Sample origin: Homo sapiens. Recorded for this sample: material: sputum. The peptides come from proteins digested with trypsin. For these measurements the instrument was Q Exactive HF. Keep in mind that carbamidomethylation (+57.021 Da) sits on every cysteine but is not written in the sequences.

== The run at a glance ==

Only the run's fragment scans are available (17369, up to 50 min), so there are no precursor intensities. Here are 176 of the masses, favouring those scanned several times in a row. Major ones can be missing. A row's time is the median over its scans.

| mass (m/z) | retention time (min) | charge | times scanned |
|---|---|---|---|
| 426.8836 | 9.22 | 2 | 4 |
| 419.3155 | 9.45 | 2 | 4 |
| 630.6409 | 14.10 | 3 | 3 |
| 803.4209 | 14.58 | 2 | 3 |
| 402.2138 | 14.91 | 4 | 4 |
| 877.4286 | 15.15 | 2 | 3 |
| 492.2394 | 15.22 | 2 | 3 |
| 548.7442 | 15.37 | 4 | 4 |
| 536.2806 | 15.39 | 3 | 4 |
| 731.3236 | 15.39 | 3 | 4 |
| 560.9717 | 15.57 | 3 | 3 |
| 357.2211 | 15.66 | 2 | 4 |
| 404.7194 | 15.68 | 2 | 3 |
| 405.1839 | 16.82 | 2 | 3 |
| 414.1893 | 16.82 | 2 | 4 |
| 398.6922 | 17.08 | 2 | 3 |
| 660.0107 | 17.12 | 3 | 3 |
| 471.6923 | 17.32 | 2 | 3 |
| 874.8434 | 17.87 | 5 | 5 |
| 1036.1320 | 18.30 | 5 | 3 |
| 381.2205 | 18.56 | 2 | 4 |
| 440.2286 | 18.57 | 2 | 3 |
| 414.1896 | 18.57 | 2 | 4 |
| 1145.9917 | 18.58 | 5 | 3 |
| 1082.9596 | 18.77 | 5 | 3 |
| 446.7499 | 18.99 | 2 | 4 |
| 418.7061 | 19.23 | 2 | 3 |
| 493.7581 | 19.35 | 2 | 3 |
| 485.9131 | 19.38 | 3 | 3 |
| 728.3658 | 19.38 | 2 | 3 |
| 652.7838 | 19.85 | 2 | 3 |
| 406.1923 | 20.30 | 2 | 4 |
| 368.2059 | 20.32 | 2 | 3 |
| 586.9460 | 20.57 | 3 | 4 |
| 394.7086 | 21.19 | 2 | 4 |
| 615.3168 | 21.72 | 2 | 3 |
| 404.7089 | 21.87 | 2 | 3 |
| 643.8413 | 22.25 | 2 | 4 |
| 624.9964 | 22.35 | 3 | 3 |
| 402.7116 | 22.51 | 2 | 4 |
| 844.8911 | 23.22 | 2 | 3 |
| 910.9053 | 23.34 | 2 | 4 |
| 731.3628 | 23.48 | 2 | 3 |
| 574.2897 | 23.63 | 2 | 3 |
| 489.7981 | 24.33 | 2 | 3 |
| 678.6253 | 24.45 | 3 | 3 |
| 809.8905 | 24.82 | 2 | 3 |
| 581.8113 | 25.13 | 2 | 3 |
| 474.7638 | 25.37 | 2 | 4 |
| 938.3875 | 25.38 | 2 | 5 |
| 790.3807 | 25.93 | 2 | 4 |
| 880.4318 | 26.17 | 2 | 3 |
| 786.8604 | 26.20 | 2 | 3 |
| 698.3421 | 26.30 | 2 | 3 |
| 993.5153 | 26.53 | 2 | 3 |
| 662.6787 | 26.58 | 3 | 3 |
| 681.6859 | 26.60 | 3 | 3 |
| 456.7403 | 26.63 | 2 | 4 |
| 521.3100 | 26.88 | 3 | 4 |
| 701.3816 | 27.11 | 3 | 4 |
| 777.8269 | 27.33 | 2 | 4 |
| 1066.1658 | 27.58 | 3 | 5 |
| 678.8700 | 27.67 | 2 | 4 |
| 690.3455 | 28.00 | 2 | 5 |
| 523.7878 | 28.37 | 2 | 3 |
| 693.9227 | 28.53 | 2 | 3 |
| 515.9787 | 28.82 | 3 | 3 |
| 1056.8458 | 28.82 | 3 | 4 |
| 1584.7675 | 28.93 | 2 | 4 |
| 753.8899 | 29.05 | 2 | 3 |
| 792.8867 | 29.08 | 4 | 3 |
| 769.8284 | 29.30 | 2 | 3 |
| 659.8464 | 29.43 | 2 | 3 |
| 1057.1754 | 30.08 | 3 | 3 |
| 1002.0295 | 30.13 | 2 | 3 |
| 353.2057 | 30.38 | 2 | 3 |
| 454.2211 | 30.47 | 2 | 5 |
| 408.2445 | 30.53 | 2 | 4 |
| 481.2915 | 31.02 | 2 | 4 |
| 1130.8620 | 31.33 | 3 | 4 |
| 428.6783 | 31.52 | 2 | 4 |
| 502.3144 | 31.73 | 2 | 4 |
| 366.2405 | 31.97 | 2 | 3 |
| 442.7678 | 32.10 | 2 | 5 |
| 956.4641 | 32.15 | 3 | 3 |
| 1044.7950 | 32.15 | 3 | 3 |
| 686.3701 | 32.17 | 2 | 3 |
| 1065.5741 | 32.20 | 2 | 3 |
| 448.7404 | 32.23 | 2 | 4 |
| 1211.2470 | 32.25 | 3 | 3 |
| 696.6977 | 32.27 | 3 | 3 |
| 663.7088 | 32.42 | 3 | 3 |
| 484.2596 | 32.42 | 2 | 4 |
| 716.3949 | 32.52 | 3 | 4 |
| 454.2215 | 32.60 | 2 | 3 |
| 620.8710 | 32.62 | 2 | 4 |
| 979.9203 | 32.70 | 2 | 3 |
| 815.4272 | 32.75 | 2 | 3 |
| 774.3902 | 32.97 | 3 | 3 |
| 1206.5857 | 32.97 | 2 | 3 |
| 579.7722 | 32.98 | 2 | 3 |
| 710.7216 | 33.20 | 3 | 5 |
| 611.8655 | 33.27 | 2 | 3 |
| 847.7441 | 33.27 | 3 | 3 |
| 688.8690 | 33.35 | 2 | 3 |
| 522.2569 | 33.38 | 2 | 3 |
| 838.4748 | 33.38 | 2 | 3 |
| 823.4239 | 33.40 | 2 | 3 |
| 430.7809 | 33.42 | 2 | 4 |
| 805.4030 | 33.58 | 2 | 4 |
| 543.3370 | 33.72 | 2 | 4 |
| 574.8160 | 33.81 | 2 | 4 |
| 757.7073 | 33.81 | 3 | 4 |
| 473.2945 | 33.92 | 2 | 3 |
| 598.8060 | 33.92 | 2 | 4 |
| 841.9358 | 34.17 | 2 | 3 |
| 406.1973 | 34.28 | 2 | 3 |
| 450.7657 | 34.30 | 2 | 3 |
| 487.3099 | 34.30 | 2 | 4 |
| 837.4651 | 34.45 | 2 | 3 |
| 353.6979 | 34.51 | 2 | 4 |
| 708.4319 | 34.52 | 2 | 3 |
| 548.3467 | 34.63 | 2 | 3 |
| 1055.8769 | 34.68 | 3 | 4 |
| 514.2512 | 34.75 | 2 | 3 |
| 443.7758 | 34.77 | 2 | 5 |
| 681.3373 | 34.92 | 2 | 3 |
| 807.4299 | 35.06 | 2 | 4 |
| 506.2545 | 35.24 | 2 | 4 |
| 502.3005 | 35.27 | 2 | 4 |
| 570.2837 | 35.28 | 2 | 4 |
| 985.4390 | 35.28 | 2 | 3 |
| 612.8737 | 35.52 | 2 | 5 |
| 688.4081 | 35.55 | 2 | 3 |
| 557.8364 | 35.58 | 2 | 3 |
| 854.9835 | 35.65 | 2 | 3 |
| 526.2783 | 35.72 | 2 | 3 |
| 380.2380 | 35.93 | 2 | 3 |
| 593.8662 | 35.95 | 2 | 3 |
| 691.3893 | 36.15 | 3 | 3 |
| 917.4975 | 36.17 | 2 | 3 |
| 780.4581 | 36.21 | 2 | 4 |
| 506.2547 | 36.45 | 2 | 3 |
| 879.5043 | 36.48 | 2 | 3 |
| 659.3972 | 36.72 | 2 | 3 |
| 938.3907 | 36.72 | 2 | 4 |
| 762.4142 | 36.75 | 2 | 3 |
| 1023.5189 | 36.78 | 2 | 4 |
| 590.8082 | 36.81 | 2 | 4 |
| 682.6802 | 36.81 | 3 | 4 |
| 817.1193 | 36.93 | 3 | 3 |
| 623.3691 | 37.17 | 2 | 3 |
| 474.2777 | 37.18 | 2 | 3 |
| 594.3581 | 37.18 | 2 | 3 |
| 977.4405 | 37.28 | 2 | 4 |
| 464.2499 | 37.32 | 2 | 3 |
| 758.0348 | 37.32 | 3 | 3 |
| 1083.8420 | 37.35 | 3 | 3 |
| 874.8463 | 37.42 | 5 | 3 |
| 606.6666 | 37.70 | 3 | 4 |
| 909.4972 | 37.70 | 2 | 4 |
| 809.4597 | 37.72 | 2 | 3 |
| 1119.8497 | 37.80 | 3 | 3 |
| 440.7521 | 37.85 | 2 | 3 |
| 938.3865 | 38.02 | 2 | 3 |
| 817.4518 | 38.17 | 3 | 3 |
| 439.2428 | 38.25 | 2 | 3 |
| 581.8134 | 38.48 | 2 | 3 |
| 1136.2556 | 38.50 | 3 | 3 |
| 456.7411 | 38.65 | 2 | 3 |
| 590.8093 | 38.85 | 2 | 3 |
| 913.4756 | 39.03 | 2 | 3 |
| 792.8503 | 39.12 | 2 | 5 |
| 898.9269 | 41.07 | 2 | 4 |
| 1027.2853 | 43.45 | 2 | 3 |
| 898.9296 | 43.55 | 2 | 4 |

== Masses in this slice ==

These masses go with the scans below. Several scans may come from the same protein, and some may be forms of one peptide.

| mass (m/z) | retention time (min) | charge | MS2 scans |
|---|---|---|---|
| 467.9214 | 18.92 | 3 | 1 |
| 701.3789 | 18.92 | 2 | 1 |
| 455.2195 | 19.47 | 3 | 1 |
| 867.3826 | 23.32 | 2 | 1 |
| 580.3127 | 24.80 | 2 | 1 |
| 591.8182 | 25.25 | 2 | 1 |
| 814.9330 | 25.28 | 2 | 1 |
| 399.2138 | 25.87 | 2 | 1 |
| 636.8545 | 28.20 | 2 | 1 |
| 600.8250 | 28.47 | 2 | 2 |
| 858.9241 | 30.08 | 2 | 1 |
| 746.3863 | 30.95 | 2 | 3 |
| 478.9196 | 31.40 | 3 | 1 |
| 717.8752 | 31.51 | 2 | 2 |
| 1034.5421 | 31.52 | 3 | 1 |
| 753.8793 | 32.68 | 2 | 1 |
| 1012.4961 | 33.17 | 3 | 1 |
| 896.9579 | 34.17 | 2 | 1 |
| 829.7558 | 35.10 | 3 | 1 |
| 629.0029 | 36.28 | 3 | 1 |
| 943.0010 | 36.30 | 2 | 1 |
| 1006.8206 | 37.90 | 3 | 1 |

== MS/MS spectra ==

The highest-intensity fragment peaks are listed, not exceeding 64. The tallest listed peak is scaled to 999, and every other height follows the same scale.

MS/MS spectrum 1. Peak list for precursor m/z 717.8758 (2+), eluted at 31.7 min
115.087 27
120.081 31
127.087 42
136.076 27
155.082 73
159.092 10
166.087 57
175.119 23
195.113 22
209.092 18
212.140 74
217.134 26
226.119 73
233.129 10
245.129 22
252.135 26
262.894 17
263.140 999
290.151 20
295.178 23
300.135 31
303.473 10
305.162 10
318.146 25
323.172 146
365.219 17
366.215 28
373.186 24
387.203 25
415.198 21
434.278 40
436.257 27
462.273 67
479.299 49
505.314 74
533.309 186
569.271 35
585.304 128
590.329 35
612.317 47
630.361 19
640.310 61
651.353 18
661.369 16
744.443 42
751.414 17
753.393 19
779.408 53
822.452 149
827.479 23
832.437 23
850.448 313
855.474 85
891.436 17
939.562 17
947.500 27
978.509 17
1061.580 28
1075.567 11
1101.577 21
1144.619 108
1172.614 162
Ion assignments:
166.09,y1 +F
263.14,y2 +P
585.30,y5 +PPQ
155.08,b2 +GP
318.15,b3 +Y
415.20,b4 +P
569.27,b6 +PG
779.41,b8 +PL
850.45,b9 +A
947.50,b10 +P
1172.61,b12 +PQ
245.13,y2-H2O
373.19,y3-H2O
300.14,b3-H2O
832.44,b9-H2O
127.09,a2
290.15,a3
387.20,a4
751.41,a8
822.45,a9
1144.62,a12
195.11,int PP
226.12,int PQ
252.14,int PPG
323.17,int PPQ
365.22,int PGPL
436.26,int PGPLA
462.27,int PPGPL
533.31,int PPGPLA
120.08,imm. F
136.08,imm. Y
Suggested sequence: GPYPPGPLAPPQPF (prob. 0.99)
From: Submaxillary gland androgen-regulated protein 3B (SMR3B, P02814)

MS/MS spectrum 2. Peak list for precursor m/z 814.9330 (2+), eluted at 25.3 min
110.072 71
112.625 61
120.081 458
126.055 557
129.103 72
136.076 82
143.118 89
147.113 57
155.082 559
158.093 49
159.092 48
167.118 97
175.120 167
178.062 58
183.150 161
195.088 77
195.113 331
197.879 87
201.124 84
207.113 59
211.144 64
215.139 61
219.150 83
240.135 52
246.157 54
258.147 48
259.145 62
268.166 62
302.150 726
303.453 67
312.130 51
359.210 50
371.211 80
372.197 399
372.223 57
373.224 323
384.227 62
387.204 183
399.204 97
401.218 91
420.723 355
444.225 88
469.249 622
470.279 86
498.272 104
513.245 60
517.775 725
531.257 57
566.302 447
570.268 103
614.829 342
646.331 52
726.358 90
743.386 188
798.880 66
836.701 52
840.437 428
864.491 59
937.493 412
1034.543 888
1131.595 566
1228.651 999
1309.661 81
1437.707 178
Ion assignments:
175.12,y1 +R
646.33,y6
743.39,y7 +P
840.44,y8 +P
420.72,y8^2+
937.49,y9 +P
469.25,y9^2+
1034.54,y10 +P
517.78,y10^2+
1131.60,y11 +P
566.30,y11^2+
1228.65,y12 +P
614.83,y12^2+
155.08,b2 +PG
302.15,b3 +F
401.22,b4 +V
498.27,b5 +P
158.09,y1-NH3
726.36,y7-NH3
373.22,a4
470.28,a5
167.12,int PP-CO
195.11,int PP
120.08,imm. F
136.08,imm. Y
Suggested sequence: PGFVPPPPPPPYGPGR (prob. 0.99)
From: Submaxillary gland androgen-regulated protein 3B (SMR3B, P02814)

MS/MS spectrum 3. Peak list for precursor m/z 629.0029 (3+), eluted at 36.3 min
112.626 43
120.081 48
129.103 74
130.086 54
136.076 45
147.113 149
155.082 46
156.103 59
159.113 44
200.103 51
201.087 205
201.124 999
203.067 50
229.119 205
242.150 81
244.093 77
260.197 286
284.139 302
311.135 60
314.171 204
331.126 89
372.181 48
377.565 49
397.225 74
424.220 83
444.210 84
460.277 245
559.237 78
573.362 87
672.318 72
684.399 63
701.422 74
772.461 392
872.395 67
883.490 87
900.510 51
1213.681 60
Ion assignments:
147.11,y1 +K
260.20,y2 +L
460.28,y4 +AE
573.36,y5 +I
701.42,y6 +Q
772.46,y7 +A
900.51,y8 +Q
1213.68,y11 +AEL
229.12,b2 +DL
559.24,b5 +SDQ
672.32,b6 +I
872.40,b8 +AE
129.10,y1-H2O
130.09,y1-NH3
684.40,y6-NH3
883.49,y8-NH3
201.12,a2
200.10,int QA
201.09,int AE
203.07,int SD
242.15,int QI
244.09,int DQ
314.17,int IAE
331.13,int SDQ
444.21,int LSDQ
Suggested sequence: DLSDQIAELQAQIAELK (prob. 0.99)
From: Myosin-9 (MYH9, P35579)

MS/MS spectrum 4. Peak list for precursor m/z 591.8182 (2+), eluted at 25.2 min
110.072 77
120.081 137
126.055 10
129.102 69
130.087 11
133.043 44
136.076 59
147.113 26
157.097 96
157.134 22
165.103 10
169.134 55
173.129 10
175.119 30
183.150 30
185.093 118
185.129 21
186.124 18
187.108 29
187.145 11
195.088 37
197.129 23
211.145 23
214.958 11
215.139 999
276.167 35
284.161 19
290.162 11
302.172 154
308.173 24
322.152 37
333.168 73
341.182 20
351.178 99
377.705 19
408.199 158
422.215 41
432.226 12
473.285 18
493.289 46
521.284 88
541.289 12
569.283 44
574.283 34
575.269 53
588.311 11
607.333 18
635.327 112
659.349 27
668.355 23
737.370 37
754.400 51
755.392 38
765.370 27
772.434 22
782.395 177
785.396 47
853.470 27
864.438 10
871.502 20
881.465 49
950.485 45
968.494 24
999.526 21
Ion assignments:
215.14,y2 +PV
302.17,y3 +S
351.18,b3 +NVH
408.20,b4 +G
521.28,b5 +I
635.33,b6 +N
782.40,b7 +F
881.47,b8 +V
968.49,b9 +S
197.13,y2-H2O
284.16,y3-H2O
333.17,b3-H2O
765.37,b7-NH3
864.44,b8-NH3
432.23,b8-H2O^2+
950.49,b9-H2O
186.12,a2
493.29,a5
607.33,a6
754.40,a7
853.47,a8
157.10,int SP-CO
185.09,int SP
187.11,int VS
195.09,int HG
308.17,int HGI
422.22,int HGIN
110.07,imm. H
120.08,imm. F
Suggested sequence: NVHGINFVSPV (prob. 0.99)
From: Dipeptidyl peptidase 1 (CTSC, P53634)

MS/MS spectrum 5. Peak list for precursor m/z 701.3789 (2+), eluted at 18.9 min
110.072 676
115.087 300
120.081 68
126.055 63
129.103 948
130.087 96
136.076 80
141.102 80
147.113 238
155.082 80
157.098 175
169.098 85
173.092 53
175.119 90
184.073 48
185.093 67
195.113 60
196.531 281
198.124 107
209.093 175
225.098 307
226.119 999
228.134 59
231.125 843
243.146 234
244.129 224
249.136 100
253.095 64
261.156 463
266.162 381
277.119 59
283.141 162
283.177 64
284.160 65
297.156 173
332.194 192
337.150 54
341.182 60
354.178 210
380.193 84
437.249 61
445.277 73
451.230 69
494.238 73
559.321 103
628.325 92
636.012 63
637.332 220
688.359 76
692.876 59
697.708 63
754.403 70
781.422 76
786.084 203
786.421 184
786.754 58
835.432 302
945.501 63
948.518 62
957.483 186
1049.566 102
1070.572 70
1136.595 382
Ion assignments:
147.11,y1 +K
261.16,y2 +N
332.19,y3 +A
445.28,y4 +L
559.32,y5 +N
688.36,y6 +E
835.43,y7 +F
948.52,y8 +I
1049.57,y9 +T
1136.60,y10 +S
637.33,y11^2+ +H
266.16,b2 +KH
957.48,b8
1070.57,b9 +L
628.33,b11^2+ +AN
129.10,y1-H2O
130.09,y1-NH3
243.15,y2-H2O
244.13,y2-NH3
249.14,b2-NH3
110.07,imm. H
120.08,imm. F
Suggested sequence: KHSTIFENLANK (prob. 0.99)
From: Serotransferrin (TF, P02787)

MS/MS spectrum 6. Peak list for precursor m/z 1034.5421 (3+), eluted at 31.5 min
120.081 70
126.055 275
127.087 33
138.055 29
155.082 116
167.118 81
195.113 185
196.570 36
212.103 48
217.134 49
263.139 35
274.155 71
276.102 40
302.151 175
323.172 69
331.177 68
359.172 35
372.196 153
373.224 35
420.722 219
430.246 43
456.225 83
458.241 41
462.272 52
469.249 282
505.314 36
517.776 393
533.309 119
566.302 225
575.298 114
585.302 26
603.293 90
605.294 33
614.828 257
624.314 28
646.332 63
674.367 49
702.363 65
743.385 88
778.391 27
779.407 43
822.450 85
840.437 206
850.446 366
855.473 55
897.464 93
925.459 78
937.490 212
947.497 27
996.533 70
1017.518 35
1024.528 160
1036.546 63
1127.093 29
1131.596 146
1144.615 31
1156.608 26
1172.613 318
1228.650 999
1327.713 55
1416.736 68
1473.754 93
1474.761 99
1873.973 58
Relative to scan 2, the neutral mass is about 1472.75 Da heavier. Recurring here: that scan's y8^2+, y9, y9^2+, y10^2+, y11, y11^2+, y12 and y12^2+. Shifted by that mass: scan 2's b4 to 1873.97 (b19 here).
Ion assignments:
646.33,y6
743.39,y7 +P
372.20,y7^2+
840.44,y8 +P
420.72,y8^2+
937.49,y9 +P
469.25,y9^2+
517.78,y10^2+ +P
1131.60,y11 +P
566.30,y11^2+
1228.65,y12 +P
614.83,y12^2+
1327.71,y13 +V
155.08,b2 +GP
779.41,b8
850.45,b9 +A
947.50,b10 +P
1172.61,b12 +PQ
1416.74,b14 +PF
1473.75,b15 +G
1873.97,b19
1017.52,y10-NH3
127.09,a2
822.45,a9
1144.62,a12
167.12,int PP-CO
195.11,int PP
212.10,int GPG
302.15,int PFG
323.17,int PPQ
359.17,int FGPG
456.23,int PFGPG
462.27,int PPGPL
533.31,int PPGPLA
603.29,int PFGPGF
624.31,int PPQPFG
120.08,imm. F
1474.76,b15 13C
Suggested sequence: GPYPPGPLAPPQPFGPGFVPPPPPPPYGPGR (prob. 0.99)
From: Submaxillary gland androgen-regulated protein 3B (SMR3B, P02814)

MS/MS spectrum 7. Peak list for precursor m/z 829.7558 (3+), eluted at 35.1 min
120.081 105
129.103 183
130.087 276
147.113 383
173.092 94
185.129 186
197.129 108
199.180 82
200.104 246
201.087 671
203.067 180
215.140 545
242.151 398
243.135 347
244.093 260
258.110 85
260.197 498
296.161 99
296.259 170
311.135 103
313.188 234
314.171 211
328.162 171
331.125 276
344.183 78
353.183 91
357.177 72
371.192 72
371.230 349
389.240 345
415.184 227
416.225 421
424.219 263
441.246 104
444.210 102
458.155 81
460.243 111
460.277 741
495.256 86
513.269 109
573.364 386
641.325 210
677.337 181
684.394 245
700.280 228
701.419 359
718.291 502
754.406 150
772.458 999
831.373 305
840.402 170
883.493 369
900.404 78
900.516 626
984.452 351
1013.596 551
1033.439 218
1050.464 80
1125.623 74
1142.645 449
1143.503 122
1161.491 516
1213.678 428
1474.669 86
Relative to scan 3, the neutral mass is about 602.26 Da heavier. Shared peaks include scan 3's y1, y2, y4, y5, y6, y7, y8 and y11. Shifted by that mass: that scan's b2 to 831.37 (b8 here), b5 to 1161.49 (b11 here), b8 to 1474.67 (b14 here).
Ion assignments:
147.11,y1 +K
260.20,y2 +L
389.24,y3 +E
460.28,y4 +A
573.36,y5 +I
701.42,y6 +Q
772.46,y7 +A
900.52,y8 +Q
1013.60,y9 +L
1142.65,y10 +E
1213.68,y11 +A
243.14,b2 +LE
415.18,b4 +GD
718.29,b7 +STD
831.37,b8 +L
1033.44,b10 +SD
1161.49,b11 +Q
1474.67,b14 +IAE
129.10,y1-H2O
130.09,y1-NH3
371.23,y3-H2O
684.39,y6-NH3
883.49,y8-NH3
1125.62,y10-NH3
700.28,b7-H2O
900.40,b9-H2O
215.14,a2
173.09,int AE-CO
185.13,int IA
200.10,int QA
201.09,int AE
203.07,int DS
242.15,int QI
244.09,int DQ
296.16,int IAE-H2O
313.19,int QIA
314.17,int IAE
328.16,int QAQ
331.13,int SDQ
353.18,int ELQ-H2O
357.18,int DQI
371.19,int ELQ
441.25,int LQAQ
444.21,int LSDQ
Suggested sequence: LEGDSTDLSDQIAELQAQIAELK (prob. 0.99)
From: Myosin-9 (MYH9, P35579)

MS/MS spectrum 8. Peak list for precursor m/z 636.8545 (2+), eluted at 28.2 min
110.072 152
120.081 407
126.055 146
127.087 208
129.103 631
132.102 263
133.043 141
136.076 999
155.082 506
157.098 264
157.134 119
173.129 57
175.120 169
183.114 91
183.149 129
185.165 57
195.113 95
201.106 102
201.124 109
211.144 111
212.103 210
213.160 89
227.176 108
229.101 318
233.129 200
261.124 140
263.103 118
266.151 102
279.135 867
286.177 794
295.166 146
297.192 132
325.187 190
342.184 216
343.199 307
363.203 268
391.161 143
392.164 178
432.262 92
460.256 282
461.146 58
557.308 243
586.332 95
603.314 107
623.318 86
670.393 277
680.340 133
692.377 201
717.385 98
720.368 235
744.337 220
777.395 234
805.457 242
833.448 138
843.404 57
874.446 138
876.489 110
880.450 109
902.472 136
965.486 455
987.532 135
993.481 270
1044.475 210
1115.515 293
Ion assignments:
132.10,y1 +I
286.18,y3 +PG
343.20,y4 +G
603.31,y6 +PY
211.14,b2 +IP
670.39,b7
987.53,b10 +PYG
325.19,y4-H2O
183.15,a2
212.10,int GPG
266.15,int PPA
363.20,int PPPA
460.26,int PPPPA
557.31,int PPPPPA
623.32,int PPPAPY
136.08,imm. Y
Suggested sequence: IPPPPPAPYGPGI (prob. 0.80); another sequence or form (prob. 0.20)
From: Submaxillary gland androgen-regulated protein 3B (SMR3B, P02814), if the peptide is right

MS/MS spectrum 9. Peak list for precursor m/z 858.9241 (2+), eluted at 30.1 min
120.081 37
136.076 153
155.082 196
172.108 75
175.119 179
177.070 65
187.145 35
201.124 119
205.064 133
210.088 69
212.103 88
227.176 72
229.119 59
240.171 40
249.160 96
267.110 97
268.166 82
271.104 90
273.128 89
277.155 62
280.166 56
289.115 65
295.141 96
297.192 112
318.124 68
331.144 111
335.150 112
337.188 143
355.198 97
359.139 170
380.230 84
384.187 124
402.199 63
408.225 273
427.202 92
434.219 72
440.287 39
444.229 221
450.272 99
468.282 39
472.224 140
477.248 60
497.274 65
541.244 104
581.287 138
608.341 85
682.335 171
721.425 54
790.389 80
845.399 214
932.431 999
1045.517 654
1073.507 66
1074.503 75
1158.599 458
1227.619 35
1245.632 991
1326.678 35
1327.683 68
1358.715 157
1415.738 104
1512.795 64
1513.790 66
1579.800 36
Ion assignments:
175.12,y1 +R
335.15,y2 +C
434.22,y3 +V
581.29,y4 +F
682.34,y5 +T
845.40,y6 +Y
932.43,y7 +S
1045.52,y8 +I
1158.60,y9 +L
1245.63,y10 +S
1358.72,y11 +L
1415.74,y12 +G
1512.80,y13 +P
205.06,b2 +M[Oxidation]G
359.14,b4 +PG
472.22,b5 +L
318.12,y2-NH3
1227.62,y10-H2O
295.14,b4-CH4SO
408.23,b5-CH4SO
541.24,b6-H2O
608.34,b7-CH4SO
721.43,b8-CH4SO
177.07,a2
331.14,a4
444.23,a5
155.08,int GP
201.12,int LS
212.10,int GPG
227.18,int LI
268.17,int PGL
355.20,int PGLS
468.28,int PGLSL
120.08,imm. F
136.08,imm. Y
1513.79,y13 13C
Suggested sequence: M[Oxidation]GPGLSLISYTFVCR (prob. 0.99)
From: CD177 antigen (CD177, Q8N6Q3)

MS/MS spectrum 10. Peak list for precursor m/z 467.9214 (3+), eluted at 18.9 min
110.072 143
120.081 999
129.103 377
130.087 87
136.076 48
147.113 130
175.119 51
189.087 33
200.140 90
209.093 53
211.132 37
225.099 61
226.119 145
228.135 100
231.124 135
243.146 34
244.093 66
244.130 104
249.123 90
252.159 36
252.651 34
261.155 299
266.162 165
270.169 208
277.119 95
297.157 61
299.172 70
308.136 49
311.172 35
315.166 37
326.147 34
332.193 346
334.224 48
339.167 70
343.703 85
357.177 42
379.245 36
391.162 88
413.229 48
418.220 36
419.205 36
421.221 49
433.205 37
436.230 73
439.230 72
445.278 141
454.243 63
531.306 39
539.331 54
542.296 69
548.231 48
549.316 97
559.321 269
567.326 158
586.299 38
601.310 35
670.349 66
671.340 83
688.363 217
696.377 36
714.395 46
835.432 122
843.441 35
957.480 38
Same neutral mass as scan 5, in a different charge state and at about the same time. Shared peaks include scan 5's b8, y1, y2, y3, y4, y5, y6 and y7.
Ion assignments:
147.11,y1 +K
261.16,y2 +N
332.19,y3 +A
445.28,y4 +L
559.32,y5 +N
688.36,y6 +E
835.43,y7 +F
418.22,y7^2+
266.16,b2 +KH
454.24,b4 +ST
567.33,b5 +I
714.40,b6 +F
843.44,b7 +E
957.48,b8 +N
129.10,y1-H2O
130.09,y1-NH3
243.15,y2-H2O
244.13,y2-NH3
315.17,y3-NH3
542.30,y5-NH3
670.35,y6-H2O
671.34,y6-NH3
436.23,b4-H2O
549.32,b5-H2O
539.33,a5
189.09,int ST
200.14,int NL-CO
225.10,int HS
228.14,int NL
244.09,int EN
249.12,int FE-CO
277.12,int FE
299.17,int NLA
308.14,int HST-H2O
326.15,int HST
339.17,int ENL-H2O
357.18,int ENL
391.16,int FEN
439.23,int HSTI
110.07,imm. H
120.08,imm. F
Suggested sequence: KHSTIFENLANK (prob. 0.99)
From: Serotransferrin (TF, P02787)

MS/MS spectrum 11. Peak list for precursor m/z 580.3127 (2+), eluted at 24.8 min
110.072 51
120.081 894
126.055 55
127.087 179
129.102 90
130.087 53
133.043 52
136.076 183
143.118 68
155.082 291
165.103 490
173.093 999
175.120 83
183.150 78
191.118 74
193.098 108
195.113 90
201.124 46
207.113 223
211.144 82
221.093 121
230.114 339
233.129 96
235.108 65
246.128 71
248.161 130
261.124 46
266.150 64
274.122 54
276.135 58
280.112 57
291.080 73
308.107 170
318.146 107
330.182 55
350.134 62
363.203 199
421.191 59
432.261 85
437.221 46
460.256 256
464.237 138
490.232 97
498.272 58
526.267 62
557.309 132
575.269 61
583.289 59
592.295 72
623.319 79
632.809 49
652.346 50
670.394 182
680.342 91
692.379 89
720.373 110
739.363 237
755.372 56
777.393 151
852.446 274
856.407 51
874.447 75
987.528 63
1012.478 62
Ion assignments:
173.09,y2 +PG
230.11,y3 +G
490.23,y5 +PY
755.37,y8 +PPA
211.14,b2 +IP
670.39,b7
987.53,b10 +PYG
155.08,y2-H2O
183.15,a2
266.15,int PPA
318.15,int PYG
363.20,int PPPA
460.26,int PPPPA
526.27,int PPAPY
557.31,int PPPPPA
583.29,int PPAPYG
623.32,int PPPAPY
136.08,imm. Y
Suggested sequence: IPPPPPAPYGPG (prob. 0.75); another sequence or form (prob. 0.25)
From: Submaxillary gland androgen-regulated protein 3B (SMR3B, P02814), if the peptide is right

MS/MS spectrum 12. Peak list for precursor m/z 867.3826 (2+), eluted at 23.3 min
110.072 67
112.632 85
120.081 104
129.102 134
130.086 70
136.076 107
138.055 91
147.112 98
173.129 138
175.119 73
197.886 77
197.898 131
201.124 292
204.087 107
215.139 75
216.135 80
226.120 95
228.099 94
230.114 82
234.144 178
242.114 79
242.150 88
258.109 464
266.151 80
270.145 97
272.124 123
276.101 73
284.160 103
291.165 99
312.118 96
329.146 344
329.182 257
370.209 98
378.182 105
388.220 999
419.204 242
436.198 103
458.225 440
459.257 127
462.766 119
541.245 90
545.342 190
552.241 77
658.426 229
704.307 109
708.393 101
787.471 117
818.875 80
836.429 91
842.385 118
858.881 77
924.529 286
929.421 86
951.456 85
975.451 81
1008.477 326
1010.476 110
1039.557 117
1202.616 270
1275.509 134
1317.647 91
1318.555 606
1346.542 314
Ion assignments:
147.11,y1 +K
234.14,y2 +S
291.17,y3 +G
388.22,y4 +P
459.26,y5 +A
419.20,b3 +RFD
842.39,b6 +EFF
929.42,b7 +S
1275.51,b10 +EGC
1346.54,b11 +A
129.10,y1-H2O
130.09,y1-NH3
216.14,y2-H2O
370.21,y4-H2O
1318.56,a11
858.88,precursor-NH3^2+
226.12,int APG
242.11,int PGS
120.08,imm. F
Suggested sequence: RFDEFFSEGCAPGSK (prob. 0.99)
From: Serotransferrin (TF, P02787)

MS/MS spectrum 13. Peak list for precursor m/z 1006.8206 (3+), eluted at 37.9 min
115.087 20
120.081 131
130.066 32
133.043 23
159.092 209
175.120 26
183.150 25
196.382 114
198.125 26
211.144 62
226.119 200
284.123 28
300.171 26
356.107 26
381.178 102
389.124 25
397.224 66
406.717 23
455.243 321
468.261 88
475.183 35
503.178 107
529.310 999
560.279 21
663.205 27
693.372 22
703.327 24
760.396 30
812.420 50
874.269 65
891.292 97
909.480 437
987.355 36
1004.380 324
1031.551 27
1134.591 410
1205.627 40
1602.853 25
Ion assignments:
175.12,y1 +R
529.31,y5
812.42,y8 +PAD
406.72,y8^2+
909.48,y9 +P
455.24,y9^2+
1134.59,y11 +PQ
1205.63,y12 +A
356.11,b3 +[Gln->pyro-Glu]-QED
503.18,b4 +F
663.21,b5 +C
891.29,b7 +NN
1004.38,b8 +L
874.27,b7-NH3
987.36,b8-NH3
475.18,a4
183.15,int LP-CO
198.13,int PQ-CO
211.14,int LP
226.12,int PQ
284.12,int PAD
300.17,int LW
381.18,int PPAD
389.12,int CNN
397.22,int PLW
468.26,int PLWA
693.37,int PLWAPQ
120.08,imm. F
133.04,imm. C(cam)
159.09,imm. W
Suggested sequence: [Gln->pyro-Glu]-QEDFCNNLVNSLPLWAPQPPADPGSLR (prob. 0.90)
From: CD177 antigen (CD177, Q8N6Q3)

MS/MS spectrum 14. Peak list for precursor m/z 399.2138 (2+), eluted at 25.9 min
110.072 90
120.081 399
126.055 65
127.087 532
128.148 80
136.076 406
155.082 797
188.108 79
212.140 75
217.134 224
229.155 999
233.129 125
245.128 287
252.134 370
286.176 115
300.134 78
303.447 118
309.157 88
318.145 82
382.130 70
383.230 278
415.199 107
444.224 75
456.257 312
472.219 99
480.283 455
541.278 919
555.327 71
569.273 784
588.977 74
Against scan 1, the neutral mass is about 637.32 Da lighter. The peaks in common include that scan's b2, b3, b4 and b6.
Ion assignments:
229.16,y2 +PL
286.18,y3 +G
383.23,y4 +P
480.28,y5 +P
155.08,b2 +GP
318.15,b3 +Y
415.20,b4 +P
569.27,b6 +PG
300.13,b3-H2O
127.09,a2
541.28,a6
252.13,int PPG
136.08,imm. Y
Suggested sequence: GPYPPGPL (prob. 0.98)
From: Submaxillary gland androgen-regulated protein 3B (SMR3B, P02814) (or a close relative)

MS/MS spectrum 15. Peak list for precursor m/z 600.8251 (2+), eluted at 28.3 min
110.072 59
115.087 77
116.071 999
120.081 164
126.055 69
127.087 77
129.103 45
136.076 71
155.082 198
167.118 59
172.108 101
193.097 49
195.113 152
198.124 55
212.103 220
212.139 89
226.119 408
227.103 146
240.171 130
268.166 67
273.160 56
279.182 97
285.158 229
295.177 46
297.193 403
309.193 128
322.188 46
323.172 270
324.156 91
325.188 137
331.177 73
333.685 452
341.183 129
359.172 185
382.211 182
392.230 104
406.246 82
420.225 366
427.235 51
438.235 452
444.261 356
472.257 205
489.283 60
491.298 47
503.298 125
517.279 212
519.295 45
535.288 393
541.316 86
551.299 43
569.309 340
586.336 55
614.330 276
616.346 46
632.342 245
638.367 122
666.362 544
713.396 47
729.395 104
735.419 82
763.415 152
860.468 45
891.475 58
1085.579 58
Ion assignments:
116.07,y1 +P
341.18,y3 +PQ
438.24,y4 +P
535.29,y5 +P
632.34,y6 +P
729.40,y7 +P
155.08,b2 +GP
212.10,b3 +G
325.19,b4 +I
472.26,b5 +F
569.31,b6 +P
666.36,b7 +P
763.42,b8 +P
860.47,b9 +P
1085.58,b11 +PQ
226.12,y2-H2O
227.10,y2-NH3
323.17,y3-H2O
324.16,y3-NH3
420.23,y4-H2O
551.30,b6-H2O
127.09,a2
297.19,a4
444.26,a5
541.32,a6
638.37,a7
735.42,a8
167.12,int PP-CO
195.11,int PP
268.17,int PGI
517.28,int PPPPQ
614.33,int PPPPPQ
120.08,imm. F
Suggested sequence: GPGIFPPPPPQP (prob. 0.99)
From: Submaxillary gland androgen-regulated protein 3B (SMR3B, P02814)

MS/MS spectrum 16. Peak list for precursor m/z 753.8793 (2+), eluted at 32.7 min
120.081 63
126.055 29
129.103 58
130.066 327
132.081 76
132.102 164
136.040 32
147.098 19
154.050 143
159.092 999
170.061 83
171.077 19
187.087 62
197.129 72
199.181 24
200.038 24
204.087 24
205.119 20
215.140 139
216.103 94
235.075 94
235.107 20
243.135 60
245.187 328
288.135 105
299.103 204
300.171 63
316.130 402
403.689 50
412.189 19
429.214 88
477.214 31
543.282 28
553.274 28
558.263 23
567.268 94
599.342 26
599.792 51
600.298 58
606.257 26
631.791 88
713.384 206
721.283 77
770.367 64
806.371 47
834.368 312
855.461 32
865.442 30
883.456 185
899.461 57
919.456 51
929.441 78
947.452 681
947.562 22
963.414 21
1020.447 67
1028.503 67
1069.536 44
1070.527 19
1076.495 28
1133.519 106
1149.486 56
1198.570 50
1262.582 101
Ion assignments:
132.10,y1 +L
245.19,y2 +L
235.08,b2 +SM[Oxidation]
477.21,b5 +GGK
606.26,b6 +E
721.28,b7 +D
834.37,b8 +L
947.45,b9 +I
567.27,b10^2+ +W
1262.58,b11 +E
631.79,b11^2+
171.08,b2-CH4SO
770.37,b8-CH4SO
883.46,b9-CH4SO
929.44,b9-H2O
1069.54,b10-CH4SO
558.26,b10-H2O^2+
1198.57,b11-CH4SO
806.37,a8
919.46,a9
215.14,int EL-CO
243.14,int EL
288.14,int WE-CO
300.17,int IW
316.13,int WE
429.21,int IWE
159.09,imm. W
Suggested sequence: SM[Oxidation]GGKEDLIWELL (prob. 0.99)
From: Serotransferrin (TF, P02787)

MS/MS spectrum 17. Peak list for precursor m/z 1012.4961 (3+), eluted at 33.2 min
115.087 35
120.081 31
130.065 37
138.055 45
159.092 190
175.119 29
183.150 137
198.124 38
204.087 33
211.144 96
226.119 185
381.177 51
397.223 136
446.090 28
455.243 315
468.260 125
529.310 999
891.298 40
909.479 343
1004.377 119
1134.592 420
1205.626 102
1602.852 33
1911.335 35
Compared with scan 13, the neutral mass is about 17.03 Da heavier. Recurring here: scan 13's y1, y5, y9, y9^2+, y11 and y12.
Ion assignments:
175.12,y1 +R
529.31,y5
909.48,y9
455.24,y9^2+
1134.59,y11 +PQ
1205.63,y12 +A
891.30,b7-NH3
1004.38,b8-NH3
183.15,int LP-CO
198.12,int PQ-CO
211.14,int LP
226.12,int PQ
381.18,int PPAD
397.22,int PLW
468.26,int PLWA
120.08,imm. F
159.09,imm. W
Suggested sequence: QEDFCNNLVNSLPLWAPQPPADPGSLR (prob. 0.60); another sequence or form (prob. 0.40)
From: CD177 antigen (CD177, Q8N6Q3), if the peptide is right

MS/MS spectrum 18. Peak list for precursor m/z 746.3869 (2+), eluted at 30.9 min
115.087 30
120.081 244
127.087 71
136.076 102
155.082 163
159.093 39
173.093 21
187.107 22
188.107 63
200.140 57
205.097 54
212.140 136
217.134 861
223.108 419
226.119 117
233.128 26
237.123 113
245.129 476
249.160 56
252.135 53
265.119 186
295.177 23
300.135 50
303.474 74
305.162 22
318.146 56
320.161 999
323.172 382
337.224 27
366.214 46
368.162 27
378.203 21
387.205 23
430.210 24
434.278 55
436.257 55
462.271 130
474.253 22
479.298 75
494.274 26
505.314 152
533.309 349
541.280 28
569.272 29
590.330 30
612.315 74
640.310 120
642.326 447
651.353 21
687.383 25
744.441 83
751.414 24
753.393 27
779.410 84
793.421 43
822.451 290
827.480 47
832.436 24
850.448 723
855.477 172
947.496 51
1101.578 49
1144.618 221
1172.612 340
Compared with scan 1, this peptide measures about 57.02 Da heavier. The peaks in common include scan 1's b2, b3, b6, b8, b9, b10 and b12. Moved by the same mass: that scan's y1 to 223.11 (y2 here), y2 to 320.16 (y3 here), y5 to 642.33 (y6 here).
Ion assignments:
223.11,y2 +FG
320.16,y3 +P
642.33,y6 +PPQ
155.08,b2 +GP
318.15,b3 +Y
569.27,b6 +PPG
779.41,b8 +PL
850.45,b9 +A
947.50,b10 +P
1172.61,b12 +PQ
205.10,y2-H2O
430.21,y4-H2O
300.14,b3-H2O
832.44,b9-H2O
127.09,a2
541.28,a6
751.41,a8
822.45,a9
1144.62,a12
217.13,int PF-CO
226.12,int PQ
245.13,int PF
252.14,int PPG
323.17,int PPQ
436.26,int PGPLA
462.27,int PPGPL
533.31,int PPGPLA
120.08,imm. F
136.08,imm. Y
Suggested sequence: GPYPPGPLAPPQPFG (prob. 0.99)
From: Submaxillary gland androgen-regulated protein 3B (SMR3B, P02814)

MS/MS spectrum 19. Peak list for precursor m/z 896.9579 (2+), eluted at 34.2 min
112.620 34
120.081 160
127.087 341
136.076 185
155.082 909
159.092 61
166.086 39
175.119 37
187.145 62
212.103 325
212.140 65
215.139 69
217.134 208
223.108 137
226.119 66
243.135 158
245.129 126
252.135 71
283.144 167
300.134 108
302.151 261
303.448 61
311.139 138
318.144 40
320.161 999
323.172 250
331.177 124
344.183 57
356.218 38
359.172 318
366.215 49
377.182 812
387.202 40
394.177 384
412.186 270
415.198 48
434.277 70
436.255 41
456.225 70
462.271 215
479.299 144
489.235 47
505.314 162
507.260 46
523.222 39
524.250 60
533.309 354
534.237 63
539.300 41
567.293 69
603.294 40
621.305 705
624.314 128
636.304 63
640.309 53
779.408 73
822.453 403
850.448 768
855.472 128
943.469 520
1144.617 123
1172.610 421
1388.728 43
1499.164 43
Against scan 18, this peptide measures about 301.14 Da heavier. The peaks in common include scan 18's b2, b3, b8, b9 and b12. Shifted by that mass: scan 18's y2 to 524.25 (y5 here), y3 to 621.31 (y6 here), y6 to 943.47 (y9 here).
Ion assignments:
166.09,y1 +F
223.11,y2 +G
320.16,y3 +P
377.18,y4 +G
524.25,y5 +F
621.31,y6 +P
943.47,y9 +PPQ
155.08,b2 +GP
318.14,b3 +Y
415.20,b4 +P
779.41,b8
850.45,b9 +A
1172.61,b12 +PPQ
302.15,y3-H2O
359.17,y4-H2O
300.13,b3-H2O
127.09,a2
387.20,a4
822.45,a9
1144.62,a12
212.10,int GPG
217.13,int PF-CO
226.12,int PQ
245.13,int PF
252.14,int PPG
323.17,int PPQ
436.26,int PGPLA
456.23,int PFGPG
462.27,int PPGPL
533.31,int PPGPLA
567.29,int PPQPF
624.31,int PPQPFG
120.08,imm. F
136.08,imm. Y
Suggested sequence: GPYPPGPLAPPQPFGPGF (prob. 0.99)
From: Submaxillary gland androgen-regulated protein 3B (SMR3B, P02814)

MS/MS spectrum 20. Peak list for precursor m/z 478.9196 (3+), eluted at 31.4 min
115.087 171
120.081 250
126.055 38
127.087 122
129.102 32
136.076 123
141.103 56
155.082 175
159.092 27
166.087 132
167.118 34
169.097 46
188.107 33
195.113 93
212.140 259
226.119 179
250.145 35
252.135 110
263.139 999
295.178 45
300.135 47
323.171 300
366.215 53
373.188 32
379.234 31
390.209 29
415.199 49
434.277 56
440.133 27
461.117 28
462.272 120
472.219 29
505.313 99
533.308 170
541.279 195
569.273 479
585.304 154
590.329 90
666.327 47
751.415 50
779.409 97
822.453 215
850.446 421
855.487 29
Same neutral mass as scan 1, in a different charge state and at about the same time. Shared peaks include that scan's b2, b4, b6, b8, b9, y1, y2 and y5.
Ion assignments:
166.09,y1 +F
263.14,y2 +P
585.30,y5 +PPQ
155.08,b2 +GP
415.20,b4 +YP
569.27,b6 +PG
666.33,b7 +P
779.41,b8 +L
850.45,b9 +A
373.19,y3-H2O
300.14,b3-H2O
127.09,a2
541.28,a6
751.42,a8
822.45,a9
141.10,int AP-CO
167.12,int PP-CO
169.10,int AP
195.11,int PP
226.12,int PQ
252.14,int PPG
323.17,int PPQ
379.23,int PLAP
462.27,int PPGPL
533.31,int PPGPLA
120.08,imm. F
136.08,imm. Y
Suggested sequence: GPYPPGPLAPPQPF (prob. 0.99)
From: Submaxillary gland androgen-regulated protein 3B (SMR3B, P02814)

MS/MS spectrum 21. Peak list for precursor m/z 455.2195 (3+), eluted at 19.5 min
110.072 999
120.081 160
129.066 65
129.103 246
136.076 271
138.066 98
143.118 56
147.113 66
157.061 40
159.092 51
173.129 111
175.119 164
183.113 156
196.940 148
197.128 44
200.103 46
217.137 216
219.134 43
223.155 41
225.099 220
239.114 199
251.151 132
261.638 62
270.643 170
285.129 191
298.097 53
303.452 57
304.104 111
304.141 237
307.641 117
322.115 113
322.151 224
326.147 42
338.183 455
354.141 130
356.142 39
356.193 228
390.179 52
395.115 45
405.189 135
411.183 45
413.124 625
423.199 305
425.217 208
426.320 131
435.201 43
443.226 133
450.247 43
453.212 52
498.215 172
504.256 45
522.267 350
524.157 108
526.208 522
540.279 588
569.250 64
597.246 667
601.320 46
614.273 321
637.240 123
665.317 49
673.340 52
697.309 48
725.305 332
Ion assignments:
219.13,y2 +TV
356.19,y3 +H
443.23,y4 +S
540.28,y5 +P
270.64,y5^2+
413.12,b3 +DCH
526.21,b4 +L
597.25,b5 +A
725.31,b6 +Q
338.18,y3-H2O
425.22,y4-H2O
522.27,y5-H2O
261.64,y5-H2O^2+
395.12,b3-H2O
498.22,a4
569.25,a5
697.31,a6
197.13,int VP
200.10,int AQ
223.16,int HL-CO
225.10,int SH
239.11,int HT
251.15,int HL
298.10,int CH
304.14,int PSH-H2O
322.15,int PSH
326.15,int SHT
411.18,int CHL
423.20,int PSHT
450.25,int HLAQ
110.07,imm. H
Suggested sequence: DCHLAQVPSHTV (prob. 0.99)
From: Serotransferrin (TF, P02787)

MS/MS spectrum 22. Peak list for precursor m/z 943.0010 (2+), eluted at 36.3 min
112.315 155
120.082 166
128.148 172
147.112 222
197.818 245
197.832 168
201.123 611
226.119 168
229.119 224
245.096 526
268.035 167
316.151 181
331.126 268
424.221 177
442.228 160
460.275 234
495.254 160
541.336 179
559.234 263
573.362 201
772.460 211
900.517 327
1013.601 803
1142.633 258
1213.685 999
The same neutral mass as scan 3, in a different charge state and at about the same time. Shared peaks include scan 3's b2, b5, y1, y4, y5, y7, y8 and y11.
Ion assignments:
147.11,y1 +K
460.28,y4 +AEL
573.36,y5 +I
772.46,y7 +AQ
900.52,y8 +Q
1013.60,y9 +L
1142.63,y10 +E
1213.69,y11 +A
229.12,b2 +DL
316.15,b3 +S
559.23,b5 +DQ
201.12,a2
331.13,int SDQ
442.23,int QIAE
Suggested sequence: DLSDQIAELQAQIAELK (prob. 0.99)
From: Myosin-9 (MYH9, P35579)

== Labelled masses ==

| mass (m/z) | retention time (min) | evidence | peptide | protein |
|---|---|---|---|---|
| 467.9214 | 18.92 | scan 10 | KHSTIFENLANK | TF |
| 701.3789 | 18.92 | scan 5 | KHSTIFENLANK | TF |
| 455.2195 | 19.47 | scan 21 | DCHLAQVPSHTV | TF |
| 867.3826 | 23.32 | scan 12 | RFDEFFSEGCAPGSK | TF |
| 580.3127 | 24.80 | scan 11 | IPPPPPAPYGPG (uncertain) | SMR3B, if the peptide is right |
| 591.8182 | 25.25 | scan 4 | NVHGINFVSPV | CTSC |
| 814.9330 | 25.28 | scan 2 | PGFVPPPPPPPYGPGR | SMR3B |
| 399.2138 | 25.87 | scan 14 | GPYPPGPL | SMR3B (or a close relative) |
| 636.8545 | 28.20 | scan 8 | IPPPPPAPYGPGI (uncertain) | SMR3B, if the peptide is right |
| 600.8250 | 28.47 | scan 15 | GPGIFPPPPPQP | SMR3B |
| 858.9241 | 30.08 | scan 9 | M[Oxidation]GPGLSLISYTFVCR | CD177 |
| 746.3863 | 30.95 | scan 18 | GPYPPGPLAPPQPFG | SMR3B |
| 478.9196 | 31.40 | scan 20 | GPYPPGPLAPPQPF | SMR3B |
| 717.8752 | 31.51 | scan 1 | GPYPPGPLAPPQPF | SMR3B |
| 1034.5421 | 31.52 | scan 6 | GPYPPGPLAPPQPFGPGFVPPPPPPPYGPGR | SMR3B |
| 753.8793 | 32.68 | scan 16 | SM[Oxidation]GGKEDLIWELL | TF |
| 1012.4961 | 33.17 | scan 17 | QEDFCNNLVNSLPLWAPQPPADPGSLR (uncertain) | CD177, if the peptide is right |
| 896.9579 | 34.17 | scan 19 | GPYPPGPLAPPQPFGPGF | SMR3B |
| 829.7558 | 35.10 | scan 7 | LEGDSTDLSDQIAELQAQIAELK | MYH9 |
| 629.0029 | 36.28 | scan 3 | DLSDQIAELQAQIAELK | MYH9 |
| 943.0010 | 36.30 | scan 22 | DLSDQIAELQAQIAELK | MYH9 |
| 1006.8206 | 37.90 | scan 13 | [Gln->pyro-Glu]-QEDFCNNLVNSLPLWAPQPPADPGSLR | CD177 |

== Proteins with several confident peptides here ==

- Scans 1, 2, 6, 14, 15, 18, 19 and 20: 7 peptides of Submaxillary gland androgen-regulated protein 3B (SMR3B, P02814). These scans cover residues 28-58 and 68-79 of its 79 residues. 1 of the peptides could also come from a close relative. Scans 8 and 11 may belong here too.
- Scans 3, 7 and 22: 2 peptides of Myosin-9 (MYH9, P35579). These scans cover residues 1053-1075 of its 1960 residues.
- Scans 5, 10, 12, 16 and 21: 4 peptides of Serotransferrin (TF, P02787). These scans cover residues 225-236, 259-270, 274-286 and 494-508 of its 698 residues.
- Scans 9 and 13: 2 peptides of CD177 antigen (CD177, Q8N6Q3). These scans cover residues 91-132 of its 437 residues. Scan 17 may belong here too.